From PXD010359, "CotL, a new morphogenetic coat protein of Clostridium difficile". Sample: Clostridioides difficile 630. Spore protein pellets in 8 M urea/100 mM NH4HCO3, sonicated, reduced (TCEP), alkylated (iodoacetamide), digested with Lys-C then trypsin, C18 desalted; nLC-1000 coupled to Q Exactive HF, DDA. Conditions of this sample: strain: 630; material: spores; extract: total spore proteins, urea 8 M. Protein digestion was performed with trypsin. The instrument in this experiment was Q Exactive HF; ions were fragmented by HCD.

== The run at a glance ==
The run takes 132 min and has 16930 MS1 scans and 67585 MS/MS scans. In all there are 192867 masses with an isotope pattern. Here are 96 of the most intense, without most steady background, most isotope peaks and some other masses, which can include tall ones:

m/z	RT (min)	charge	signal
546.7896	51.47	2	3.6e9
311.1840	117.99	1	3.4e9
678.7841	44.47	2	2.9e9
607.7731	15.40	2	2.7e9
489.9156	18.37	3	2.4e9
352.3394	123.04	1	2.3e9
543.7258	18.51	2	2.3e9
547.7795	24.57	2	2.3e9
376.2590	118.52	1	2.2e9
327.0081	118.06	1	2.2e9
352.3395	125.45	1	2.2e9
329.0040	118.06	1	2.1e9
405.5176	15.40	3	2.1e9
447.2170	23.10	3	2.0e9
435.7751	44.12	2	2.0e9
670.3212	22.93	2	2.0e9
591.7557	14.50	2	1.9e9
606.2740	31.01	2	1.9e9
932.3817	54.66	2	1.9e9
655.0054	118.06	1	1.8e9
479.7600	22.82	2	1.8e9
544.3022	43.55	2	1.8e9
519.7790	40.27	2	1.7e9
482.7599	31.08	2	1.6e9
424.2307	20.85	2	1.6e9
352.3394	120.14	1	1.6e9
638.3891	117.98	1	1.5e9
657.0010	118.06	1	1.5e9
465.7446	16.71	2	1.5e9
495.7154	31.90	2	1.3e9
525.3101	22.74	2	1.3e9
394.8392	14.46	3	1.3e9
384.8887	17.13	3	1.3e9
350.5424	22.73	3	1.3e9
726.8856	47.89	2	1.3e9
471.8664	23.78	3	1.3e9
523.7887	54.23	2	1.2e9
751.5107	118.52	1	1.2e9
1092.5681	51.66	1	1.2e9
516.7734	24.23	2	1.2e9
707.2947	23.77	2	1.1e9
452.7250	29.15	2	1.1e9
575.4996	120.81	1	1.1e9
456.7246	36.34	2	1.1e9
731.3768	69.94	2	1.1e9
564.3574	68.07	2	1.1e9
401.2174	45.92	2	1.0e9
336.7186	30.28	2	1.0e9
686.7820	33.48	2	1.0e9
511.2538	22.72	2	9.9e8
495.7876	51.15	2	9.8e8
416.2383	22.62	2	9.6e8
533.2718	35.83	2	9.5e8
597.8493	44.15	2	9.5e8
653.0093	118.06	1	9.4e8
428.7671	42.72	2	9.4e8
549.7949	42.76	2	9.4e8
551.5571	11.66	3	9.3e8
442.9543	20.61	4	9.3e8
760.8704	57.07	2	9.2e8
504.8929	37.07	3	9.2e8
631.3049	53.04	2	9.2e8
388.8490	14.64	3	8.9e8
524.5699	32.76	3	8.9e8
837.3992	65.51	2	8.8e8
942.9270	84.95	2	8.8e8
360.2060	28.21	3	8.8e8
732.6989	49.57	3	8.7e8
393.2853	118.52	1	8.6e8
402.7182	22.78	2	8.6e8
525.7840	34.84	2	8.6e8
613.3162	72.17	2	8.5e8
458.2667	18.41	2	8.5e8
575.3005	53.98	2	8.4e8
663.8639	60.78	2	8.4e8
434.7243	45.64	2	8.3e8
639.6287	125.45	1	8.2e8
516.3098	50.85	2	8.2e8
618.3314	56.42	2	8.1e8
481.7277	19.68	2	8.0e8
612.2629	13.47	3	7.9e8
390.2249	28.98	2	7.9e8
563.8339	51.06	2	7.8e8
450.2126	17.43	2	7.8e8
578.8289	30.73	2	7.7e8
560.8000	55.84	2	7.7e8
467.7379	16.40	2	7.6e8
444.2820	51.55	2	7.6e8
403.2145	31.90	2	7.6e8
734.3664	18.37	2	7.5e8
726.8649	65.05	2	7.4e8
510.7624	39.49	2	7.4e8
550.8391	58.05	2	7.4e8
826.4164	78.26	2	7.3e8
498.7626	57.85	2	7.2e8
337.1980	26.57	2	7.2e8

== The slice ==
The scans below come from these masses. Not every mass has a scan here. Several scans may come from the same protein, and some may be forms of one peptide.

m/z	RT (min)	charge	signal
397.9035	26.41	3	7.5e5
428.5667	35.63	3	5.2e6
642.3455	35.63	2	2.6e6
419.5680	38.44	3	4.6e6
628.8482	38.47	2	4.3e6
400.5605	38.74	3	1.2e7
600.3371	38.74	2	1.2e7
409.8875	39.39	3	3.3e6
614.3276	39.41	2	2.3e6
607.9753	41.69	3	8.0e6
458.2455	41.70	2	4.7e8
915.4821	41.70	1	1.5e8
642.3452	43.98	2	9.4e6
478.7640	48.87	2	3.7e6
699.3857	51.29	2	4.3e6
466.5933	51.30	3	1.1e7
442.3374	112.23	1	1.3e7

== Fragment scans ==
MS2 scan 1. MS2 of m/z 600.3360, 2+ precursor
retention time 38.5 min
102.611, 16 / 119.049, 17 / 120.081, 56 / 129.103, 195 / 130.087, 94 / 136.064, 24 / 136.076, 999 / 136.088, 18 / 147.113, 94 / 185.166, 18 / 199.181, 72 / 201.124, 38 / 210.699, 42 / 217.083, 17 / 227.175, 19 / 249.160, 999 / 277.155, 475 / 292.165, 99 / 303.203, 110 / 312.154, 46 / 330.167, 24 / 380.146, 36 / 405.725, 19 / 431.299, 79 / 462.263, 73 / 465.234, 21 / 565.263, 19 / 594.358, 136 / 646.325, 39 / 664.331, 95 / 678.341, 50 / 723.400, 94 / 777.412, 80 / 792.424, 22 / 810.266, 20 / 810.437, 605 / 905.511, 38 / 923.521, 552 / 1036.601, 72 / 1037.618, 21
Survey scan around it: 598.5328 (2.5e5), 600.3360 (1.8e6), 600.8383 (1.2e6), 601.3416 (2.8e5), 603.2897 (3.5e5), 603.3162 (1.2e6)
Annotation: 147.113 is y1; 303.203 is y3; 431.299 is y4; 594.358 is y5; 723.400 is y6; 810.437 is y7; 405.725 is y7++; 923.521 is y8; 462.263 is y8++; 1036.601 is y9; 277.155 is b2; 129.103 is y1-H2O; 130.087 is y1-NH3; 792.424 is y7-H2O; 905.511 is y8-H2O; 249.160 is a2; 199.181 is internal LI-CO; 201.124 is internal IS; 217.083 is internal SE; 227.175 is internal LI; 292.165 is internal YK; 312.154 is internal ISE-H2O; 330.167 is internal ISE; 380.146 is internal SEY; 136.076 is imm Y
Top hit: YLISEYKGVK
Assignment confidence: 0.99
Source protein: (R)-2-hydroxyisocaproyl-CoA dehydratase beta subunit (hadC, Q5U923)

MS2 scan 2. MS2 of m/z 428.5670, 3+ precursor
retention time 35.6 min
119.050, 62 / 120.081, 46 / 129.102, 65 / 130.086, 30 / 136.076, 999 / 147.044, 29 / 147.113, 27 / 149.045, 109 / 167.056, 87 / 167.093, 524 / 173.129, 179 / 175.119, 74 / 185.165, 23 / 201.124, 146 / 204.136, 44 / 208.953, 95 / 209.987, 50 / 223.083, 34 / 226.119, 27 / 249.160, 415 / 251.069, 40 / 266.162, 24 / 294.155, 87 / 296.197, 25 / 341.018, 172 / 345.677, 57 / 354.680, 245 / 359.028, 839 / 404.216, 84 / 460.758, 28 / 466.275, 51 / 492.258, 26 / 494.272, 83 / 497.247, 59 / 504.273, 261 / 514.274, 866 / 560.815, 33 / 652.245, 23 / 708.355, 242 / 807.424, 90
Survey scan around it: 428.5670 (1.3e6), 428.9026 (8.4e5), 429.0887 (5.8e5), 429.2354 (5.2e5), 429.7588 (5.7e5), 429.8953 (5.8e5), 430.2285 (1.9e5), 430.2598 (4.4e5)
Annotation: 175.119 is y1; 514.274 is y4; 708.355 is y5; 354.680 is y5++; 807.424 is y6; 404.216 is y6++; 460.758 is y7++; 504.273 is y8++; 560.815 is y9++; 497.247 is y4-NH3; 249.160 is a2; 173.129 is internal IS-CO; 201.124 is internal IS; 226.119 is internal PQ; 266.162 is internal VH[Carbamidomethyl]-CO; 294.155 is internal VH[Carbamidomethyl]; 494.272 is internal SLVH[Carbamidomethyl]; 136.076 is imm Y
Top hit: YISLVH[Carbamidomethyl]PQNR
Assignment confidence: 0.90
Source protein: (R)-2-hydroxyisocaproyl-CoA dehydratase beta subunit (hadC, Q5U923)

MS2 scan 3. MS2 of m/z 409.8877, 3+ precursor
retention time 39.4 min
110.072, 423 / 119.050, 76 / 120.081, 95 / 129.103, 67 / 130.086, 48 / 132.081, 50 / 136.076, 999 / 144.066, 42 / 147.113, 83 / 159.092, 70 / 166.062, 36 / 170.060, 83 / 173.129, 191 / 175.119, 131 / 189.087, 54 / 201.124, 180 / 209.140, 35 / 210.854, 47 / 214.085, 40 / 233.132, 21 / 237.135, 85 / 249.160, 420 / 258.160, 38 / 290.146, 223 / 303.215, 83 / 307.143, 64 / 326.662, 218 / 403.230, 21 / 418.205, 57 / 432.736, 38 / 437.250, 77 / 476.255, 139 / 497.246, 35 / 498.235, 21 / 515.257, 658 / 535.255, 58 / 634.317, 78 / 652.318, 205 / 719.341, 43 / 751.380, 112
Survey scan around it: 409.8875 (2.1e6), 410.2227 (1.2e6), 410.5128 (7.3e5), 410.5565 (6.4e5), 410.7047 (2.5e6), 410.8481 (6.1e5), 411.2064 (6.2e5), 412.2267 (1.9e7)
Compared with scan 2, this peptide measures about 56.04 Da lighter. Recurring here: that scan's y1. Moved by the same mass, divided by the ion's charge: scan 2's y5 to 652.318, y5++ to 326.662, y6 to 751.380, y7++ to 432.736, y8++ to 476.255.
Annotation: 175.119 is y1; 290.146 is y2; 418.205 is y3; 515.257 is y4; 652.318 is y5; 326.662 is y5++; 751.380 is y6; 432.736 is y7++; 476.255 is y8++; 497.246 is y4-H2O; 498.235 is y4-NH3; 249.160 is a2; 173.129 is internal IS-CO; 201.124 is internal IS; 209.140 is internal VH-CO; 237.135 is internal VH; 437.250 is internal SLVH; 110.072 is imm H; 136.076 is imm Y
Top hit: YISLVHPQN[Deamidated]R
Assignment confidence: 0.98
Source protein: (R)-2-hydroxyisocaproyl-CoA dehydratase beta subunit (hadC, Q5U923)

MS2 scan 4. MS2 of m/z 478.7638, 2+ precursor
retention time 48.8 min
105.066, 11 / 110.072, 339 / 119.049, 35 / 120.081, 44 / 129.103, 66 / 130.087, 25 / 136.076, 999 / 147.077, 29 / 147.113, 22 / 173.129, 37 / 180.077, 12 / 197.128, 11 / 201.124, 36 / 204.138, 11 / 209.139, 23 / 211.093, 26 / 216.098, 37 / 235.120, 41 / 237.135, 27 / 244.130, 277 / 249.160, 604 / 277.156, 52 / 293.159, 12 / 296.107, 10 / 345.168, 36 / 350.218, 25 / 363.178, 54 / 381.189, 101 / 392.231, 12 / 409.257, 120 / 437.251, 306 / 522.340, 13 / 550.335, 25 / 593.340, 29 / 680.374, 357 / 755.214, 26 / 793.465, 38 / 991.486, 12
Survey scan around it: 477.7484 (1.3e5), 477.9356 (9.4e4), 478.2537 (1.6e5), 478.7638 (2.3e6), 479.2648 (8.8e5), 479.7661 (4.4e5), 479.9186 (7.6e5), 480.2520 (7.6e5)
Relative to scan 3, the neutral mass is about 271.13 Da lighter. Shifted by that mass: scan 3's y3 to 147.077 (y1 here), y4 to 244.130 (y2 here), y5 to 381.189 (y3 here).
Annotation: 147.077 is y1; 244.130 is y2; 381.189 is y3; 593.340 is y5; 680.374 is y6; 793.465 is y7; 277.156 is b2; 363.178 is y3-H2O; 249.160 is a2; 173.129 is internal IS-CO; 201.124 is internal IS; 209.139 is internal VH-CO; 235.120 is internal HP; 237.135 is internal VH; 350.218 is internal LVH; 437.251 is internal SLVH; 110.072 is imm H; 136.076 is imm Y
Top hit: YISLVHPQ
Assignment confidence: 0.99
Source protein: (R)-2-hydroxyisocaproyl-CoA dehydratase beta subunit (hadC, Q5U923)

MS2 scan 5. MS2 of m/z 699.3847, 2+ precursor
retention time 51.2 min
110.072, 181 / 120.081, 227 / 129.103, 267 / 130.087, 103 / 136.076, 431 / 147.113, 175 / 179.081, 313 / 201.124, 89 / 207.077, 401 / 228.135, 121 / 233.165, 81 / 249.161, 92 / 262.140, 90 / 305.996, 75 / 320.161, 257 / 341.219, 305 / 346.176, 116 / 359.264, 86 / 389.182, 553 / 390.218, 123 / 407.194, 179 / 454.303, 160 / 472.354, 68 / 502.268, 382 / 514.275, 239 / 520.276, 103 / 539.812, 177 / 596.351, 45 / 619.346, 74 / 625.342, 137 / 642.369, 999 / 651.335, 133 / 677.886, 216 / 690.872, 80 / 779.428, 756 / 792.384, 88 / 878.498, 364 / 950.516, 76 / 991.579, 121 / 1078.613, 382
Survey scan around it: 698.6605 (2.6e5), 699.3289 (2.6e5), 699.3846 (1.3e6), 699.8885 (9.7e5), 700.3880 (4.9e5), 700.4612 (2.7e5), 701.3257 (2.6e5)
Annotation: 147.113 is y1; 642.369 is y5; 779.428 is y6; 390.218 is y6++; 878.498 is y7; 991.579 is y8; 1078.613 is y9; 539.812 is y9++; 596.351 is y10++; 207.077 is b1; 320.161 is b2; 407.194 is b3; 520.276 is b4; 619.346 is b5; 129.103 is y1-H2O; 130.087 is y1-NH3; 625.342 is y5-NH3; 389.182 is b3-H2O; 502.268 is b4-H2O; 179.081 is a1; 690.872 is parent-NH3++; 201.124 is internal IS; 110.072 is imm H; 136.076 is imm Y
Top hit: [Carbamyl]-YISLVHPQNRK
Assignment confidence: 0.90
Source protein: (R)-2-hydroxyisocaproyl-CoA dehydratase beta subunit (hadC, Q5U923)

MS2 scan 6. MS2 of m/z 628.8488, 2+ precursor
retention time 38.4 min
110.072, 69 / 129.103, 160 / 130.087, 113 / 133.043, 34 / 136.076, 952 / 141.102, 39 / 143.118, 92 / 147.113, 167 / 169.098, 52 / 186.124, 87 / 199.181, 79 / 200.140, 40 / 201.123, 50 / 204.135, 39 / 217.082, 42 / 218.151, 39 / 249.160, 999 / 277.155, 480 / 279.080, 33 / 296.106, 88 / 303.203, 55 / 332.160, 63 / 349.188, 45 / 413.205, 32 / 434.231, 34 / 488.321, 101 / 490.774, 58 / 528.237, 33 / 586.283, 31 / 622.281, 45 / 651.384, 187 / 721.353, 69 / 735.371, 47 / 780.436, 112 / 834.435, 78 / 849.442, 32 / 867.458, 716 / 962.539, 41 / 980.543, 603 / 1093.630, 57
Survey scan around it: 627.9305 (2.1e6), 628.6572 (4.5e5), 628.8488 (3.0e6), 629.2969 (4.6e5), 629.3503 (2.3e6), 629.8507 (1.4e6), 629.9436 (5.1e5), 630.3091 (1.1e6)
Compared with scan 1, the neutral mass is about 57.03 Da heavier. Recurring here: scan 1's b2, y1 and y3. Shifted by that mass, divided by the ion's charge: that scan's y4 to 488.321, y5 to 651.384, y7 to 867.458, y7++ to 434.231, y8 to 980.543.
Annotation: 147.113 is y1; 303.203 is y3; 488.321 is y4; 651.384 is y5; 867.458 is y7; 434.231 is y7++; 980.543 is y8; 490.774 is y8++; 1093.630 is y9; 277.155 is b2; 129.103 is y1-H2O; 130.087 is y1-NH3; 849.442 is y7-H2O; 962.539 is y8-H2O; 249.160 is a2; 201.123 is internal IS; 217.082 is internal SE; 349.188 is internal YK[Carbamidomethyl]; 136.076 is imm Y
Top hit: YLISEYK[Carbamidomethyl]GVK
Assignment confidence: 0.75
Source protein: (R)-2-hydroxyisocaproyl-CoA dehydratase beta subunit (hadC, Q5U923), if the peptide is right

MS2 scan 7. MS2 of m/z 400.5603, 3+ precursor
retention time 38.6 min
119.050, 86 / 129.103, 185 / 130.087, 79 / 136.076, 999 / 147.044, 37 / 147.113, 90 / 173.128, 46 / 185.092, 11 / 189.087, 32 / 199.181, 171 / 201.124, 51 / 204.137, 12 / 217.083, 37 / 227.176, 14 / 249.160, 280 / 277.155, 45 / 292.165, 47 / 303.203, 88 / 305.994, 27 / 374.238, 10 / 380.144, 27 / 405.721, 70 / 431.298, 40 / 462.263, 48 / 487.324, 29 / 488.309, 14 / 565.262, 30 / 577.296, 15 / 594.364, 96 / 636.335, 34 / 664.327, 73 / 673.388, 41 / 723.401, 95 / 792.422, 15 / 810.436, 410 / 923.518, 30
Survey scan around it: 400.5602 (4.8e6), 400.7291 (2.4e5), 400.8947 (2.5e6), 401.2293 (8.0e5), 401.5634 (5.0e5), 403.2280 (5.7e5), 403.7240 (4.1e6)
Same neutral mass as scan 1, in a different charge state and at about the same time. Recurring here: scan 1's y3, y4, y5, y6, y7, y7++, y8 and y8++.
Annotation: 147.113 is y1; 303.203 is y3; 431.298 is y4; 594.364 is y5; 723.401 is y6; 810.436 is y7; 405.721 is y7++; 923.518 is y8; 462.263 is y8++; 277.155 is b2; 129.103 is y1-H2O; 130.087 is y1-NH3; 792.422 is y7-H2O; 249.160 is a2; 173.128 is internal IS-CO; 189.087 is internal SE-CO; 199.181 is internal LI-CO; 201.124 is internal IS; 217.083 is internal SE; 227.176 is internal LI; 292.165 is internal YK; 380.144 is internal SEY; 136.076 is imm Y
Top hit: YLISEYKGVK
Assignment confidence: 0.99
Source protein: (R)-2-hydroxyisocaproyl-CoA dehydratase beta subunit (hadC, Q5U923)

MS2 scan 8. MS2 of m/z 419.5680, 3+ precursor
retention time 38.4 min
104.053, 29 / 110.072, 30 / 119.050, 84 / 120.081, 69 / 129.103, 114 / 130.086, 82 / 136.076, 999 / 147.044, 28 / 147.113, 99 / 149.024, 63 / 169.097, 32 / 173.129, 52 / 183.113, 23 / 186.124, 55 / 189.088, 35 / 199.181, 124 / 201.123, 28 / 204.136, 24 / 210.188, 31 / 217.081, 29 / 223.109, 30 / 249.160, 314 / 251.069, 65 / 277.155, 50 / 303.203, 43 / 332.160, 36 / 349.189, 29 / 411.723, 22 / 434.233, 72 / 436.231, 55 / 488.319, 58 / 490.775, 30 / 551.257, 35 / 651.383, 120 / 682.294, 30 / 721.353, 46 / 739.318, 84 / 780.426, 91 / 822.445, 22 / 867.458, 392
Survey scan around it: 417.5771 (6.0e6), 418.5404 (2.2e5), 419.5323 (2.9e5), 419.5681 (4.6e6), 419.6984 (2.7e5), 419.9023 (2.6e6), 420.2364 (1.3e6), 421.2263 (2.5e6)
Compared with scan 7, this peptide measures about 57.02 Da heavier. Recurring here: scan 7's b2, y1 and y3. Moved by the same mass, divided by the ion's charge: scan 7's y4 to 488.319, y5 to 651.383, y6 to 780.426, y7 to 867.458, y7++ to 434.233.
Annotation: 147.113 is y1; 303.203 is y3; 488.319 is y4; 651.383 is y5; 780.426 is y6; 867.458 is y7; 434.233 is y7++; 490.775 is y8++; 277.155 is b2; 129.103 is y1-H2O; 130.086 is y1-NH3; 249.160 is a2; 173.129 is internal IS-CO; 183.113 is internal IS-H2O; 189.088 is internal SE-CO; 201.123 is internal IS; 217.081 is internal SE; 349.189 is internal YK[Carbamidomethyl]; 136.076 is imm Y
Top hit: YLISEYK[Carbamidomethyl]GVK
Assignment confidence: 0.75
Source protein: (R)-2-hydroxyisocaproyl-CoA dehydratase beta subunit (hadC, Q5U923), if the peptide is right

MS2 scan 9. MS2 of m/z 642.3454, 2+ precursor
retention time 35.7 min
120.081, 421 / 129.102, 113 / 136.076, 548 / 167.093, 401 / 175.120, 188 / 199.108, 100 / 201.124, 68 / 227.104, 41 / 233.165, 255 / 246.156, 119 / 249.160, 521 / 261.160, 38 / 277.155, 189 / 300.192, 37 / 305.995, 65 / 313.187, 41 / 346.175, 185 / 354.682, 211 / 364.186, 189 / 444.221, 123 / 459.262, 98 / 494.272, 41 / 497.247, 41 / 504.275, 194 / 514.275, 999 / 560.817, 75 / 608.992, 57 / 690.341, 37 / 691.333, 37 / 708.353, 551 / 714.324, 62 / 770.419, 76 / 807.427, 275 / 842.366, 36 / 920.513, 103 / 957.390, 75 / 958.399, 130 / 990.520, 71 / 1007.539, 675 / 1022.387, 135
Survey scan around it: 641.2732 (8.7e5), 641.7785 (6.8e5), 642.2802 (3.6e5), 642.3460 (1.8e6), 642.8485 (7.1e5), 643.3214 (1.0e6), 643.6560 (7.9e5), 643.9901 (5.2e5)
The same neutral mass as scan 2, at another charge and at about the same time. Recurring here: that scan's y1, y4, y5, y5++, y6, y8++ and y9++.
Annotation: 175.120 is y1; 514.275 is y4; 708.353 is y5; 354.682 is y5++; 807.427 is y6; 920.513 is y7; 1007.539 is y8; 504.275 is y8++; 560.817 is y9++; 277.155 is b2; 364.186 is b3; 770.419 is b6; 497.247 is y4-NH3; 691.333 is y5-NH3; 990.520 is y8-NH3; 346.175 is b3-H2O; 459.262 is b4-H2O; 249.160 is a2; 201.124 is internal IS; 300.192 is internal SLV; 494.272 is internal SLVH[Carbamidomethyl]; 136.076 is imm Y
Top hit: YISLVH[Carbamidomethyl]PQNR
Assignment confidence: 0.90
Source protein: (R)-2-hydroxyisocaproyl-CoA dehydratase beta subunit (hadC, Q5U923)

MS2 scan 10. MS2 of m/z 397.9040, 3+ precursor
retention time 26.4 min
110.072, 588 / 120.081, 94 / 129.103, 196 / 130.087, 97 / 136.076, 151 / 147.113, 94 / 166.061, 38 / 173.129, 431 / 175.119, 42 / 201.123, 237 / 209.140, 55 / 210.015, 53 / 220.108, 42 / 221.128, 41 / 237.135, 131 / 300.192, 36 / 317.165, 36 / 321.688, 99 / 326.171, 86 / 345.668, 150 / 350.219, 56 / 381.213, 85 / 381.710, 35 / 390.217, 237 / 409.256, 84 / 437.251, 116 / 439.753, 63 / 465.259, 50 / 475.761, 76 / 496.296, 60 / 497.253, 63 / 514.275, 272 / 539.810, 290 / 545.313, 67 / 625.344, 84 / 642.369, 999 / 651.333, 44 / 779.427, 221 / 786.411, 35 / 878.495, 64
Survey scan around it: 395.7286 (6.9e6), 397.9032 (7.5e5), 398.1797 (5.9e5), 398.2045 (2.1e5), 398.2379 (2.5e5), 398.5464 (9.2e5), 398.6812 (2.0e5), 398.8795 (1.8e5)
Relative to scan 5, the neutral mass is about 206.06 Da lighter. The peaks in common include scan 5's y1, y5, y6, y6++, y7 and y9++. Moved by the same mass: scan 5's b3 to 201.123 (b2 here).
Annotation: 147.113 is y1; 545.313 is y4; 642.369 is y5; 321.688 is y5++; 779.427 is y6; 390.217 is y6++; 878.495 is y7; 439.753 is y7++; 496.296 is y8++; 539.810 is y9++; 201.123 is b2; 129.103 is y1-H2O; 130.087 is y1-NH3; 625.344 is y5-NH3; 173.129 is a2; 209.140 is internal VH-CO; 237.135 is internal VH; 300.192 is internal SLV; 350.219 is internal LVH; 437.251 is internal SLVH; 110.072 is imm H
Top hit: ISLVHPQNRK
Assignment confidence: 0.99
Source protein: (R)-2-hydroxyisocaproyl-CoA dehydratase beta subunit (hadC, Q5U923)

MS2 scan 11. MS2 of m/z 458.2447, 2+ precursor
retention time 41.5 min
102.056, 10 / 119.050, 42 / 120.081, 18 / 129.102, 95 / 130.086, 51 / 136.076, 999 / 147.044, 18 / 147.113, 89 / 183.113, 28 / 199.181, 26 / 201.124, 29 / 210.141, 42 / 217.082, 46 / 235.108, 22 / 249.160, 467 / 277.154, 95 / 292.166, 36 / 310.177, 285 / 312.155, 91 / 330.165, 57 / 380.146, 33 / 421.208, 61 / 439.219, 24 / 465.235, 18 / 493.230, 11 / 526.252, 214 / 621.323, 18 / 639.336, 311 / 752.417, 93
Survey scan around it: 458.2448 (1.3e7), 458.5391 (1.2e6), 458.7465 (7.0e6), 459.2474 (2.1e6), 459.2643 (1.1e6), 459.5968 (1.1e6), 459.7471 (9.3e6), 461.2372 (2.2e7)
Relative to scan 1, this peptide measures about 284.18 Da lighter. Recurring here: scan 1's b2 and y1. Shifted by that mass: scan 1's y5 to 310.177 (y2 here), y6 to 439.219 (y3 here), y7 to 526.252 (y4 here), y8 to 639.336 (y5 here), y9 to 752.417 (y6 here).
Annotation: 147.113 is y1; 310.177 is y2; 439.219 is y3; 526.252 is y4; 639.336 is y5; 752.417 is y6; 277.154 is b2; 129.102 is y1-H2O; 130.086 is y1-NH3; 292.166 is y2-H2O; 421.208 is y3-H2O; 621.323 is y5-H2O; 249.160 is a2; 183.113 is internal IS-H2O; 201.124 is internal IS; 217.082 is internal SE; 312.155 is internal ISE-H2O; 330.165 is internal ISE; 380.146 is internal SEY; 493.230 is internal ISEY; 102.056 is imm E; 136.076 is imm Y
Top hit: YLISEYK
Assignment confidence: 0.99
Source protein: (R)-2-hydroxyisocaproyl-CoA dehydratase beta subunit (hadC, Q5U923)

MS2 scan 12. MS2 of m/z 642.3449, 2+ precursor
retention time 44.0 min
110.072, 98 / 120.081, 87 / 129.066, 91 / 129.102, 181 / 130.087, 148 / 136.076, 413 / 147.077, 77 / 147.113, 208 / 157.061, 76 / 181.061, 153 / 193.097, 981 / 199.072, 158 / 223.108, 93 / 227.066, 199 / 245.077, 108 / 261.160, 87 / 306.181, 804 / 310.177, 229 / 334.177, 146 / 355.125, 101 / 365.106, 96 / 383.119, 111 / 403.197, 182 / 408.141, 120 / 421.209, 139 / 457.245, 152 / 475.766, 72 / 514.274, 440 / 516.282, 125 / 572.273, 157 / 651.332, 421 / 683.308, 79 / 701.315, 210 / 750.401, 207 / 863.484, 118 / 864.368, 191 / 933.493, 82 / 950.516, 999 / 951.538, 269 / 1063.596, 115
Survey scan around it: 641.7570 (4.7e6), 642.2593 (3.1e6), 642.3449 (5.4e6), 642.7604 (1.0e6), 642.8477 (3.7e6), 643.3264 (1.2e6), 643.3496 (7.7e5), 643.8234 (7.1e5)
Annotation: 514.274 is y4; 651.332 is y5; 750.401 is y6; 863.484 is y7; 950.516 is y8; 475.766 is y8++; 1063.596 is y9; 334.177 is b2; 421.209 is b3; 933.493 is y8-NH3; 403.197 is b3-H2O; 516.282 is b4-H2O; 193.097 is a1; 306.181 is a2; 110.072 is imm H; 136.076 is imm Y
Top hit: [Carbamidomethyl]-YISLVHPQNR
Assignment confidence: 0.80
Source protein: (R)-2-hydroxyisocaproyl-CoA dehydratase beta subunit (hadC, Q5U923), if the peptide is right

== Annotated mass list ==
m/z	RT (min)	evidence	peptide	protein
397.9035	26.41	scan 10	ISLVHPQNRK	hadC
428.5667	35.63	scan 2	YISLVH[Carbamidomethyl]PQNR	hadC
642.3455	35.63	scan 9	YISLVH[Carbamidomethyl]PQNR	hadC
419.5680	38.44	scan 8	YLISEYK[Carbamidomethyl]GVK (uncertain)	hadC, if the peptide is right
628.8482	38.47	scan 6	YLISEYK[Carbamidomethyl]GVK (uncertain)	hadC, if the peptide is right
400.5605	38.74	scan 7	YLISEYKGVK	hadC
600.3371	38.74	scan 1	YLISEYKGVK	hadC
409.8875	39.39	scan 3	YISLVHPQN[Deamidated]R	hadC
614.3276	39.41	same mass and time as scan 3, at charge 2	YISLVHPQN[Deamidated]R	hadC
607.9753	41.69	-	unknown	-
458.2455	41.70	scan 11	YLISEYK	hadC
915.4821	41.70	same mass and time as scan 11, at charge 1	YLISEYK	hadC
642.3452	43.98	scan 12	[Carbamidomethyl]-YISLVHPQNR (uncertain)	hadC, if the peptide is right
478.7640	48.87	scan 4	YISLVHPQ	hadC
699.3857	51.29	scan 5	[Carbamyl]-YISLVHPQNRK	hadC
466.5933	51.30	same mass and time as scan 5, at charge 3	[Carbamyl]-YISLVHPQNRK	hadC
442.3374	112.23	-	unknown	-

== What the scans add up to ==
- Scans 1, 2, 3, 4, 5, 7, 9, 10 and 11: 6 peptides of (R)-2-hydroxyisocaproyl-CoA dehydratase beta subunit (hadC, Q5U923). These scans cover residues 118-128 and 135-144 of its 375 residues. Scans 6, 8 and 12 may belong here too.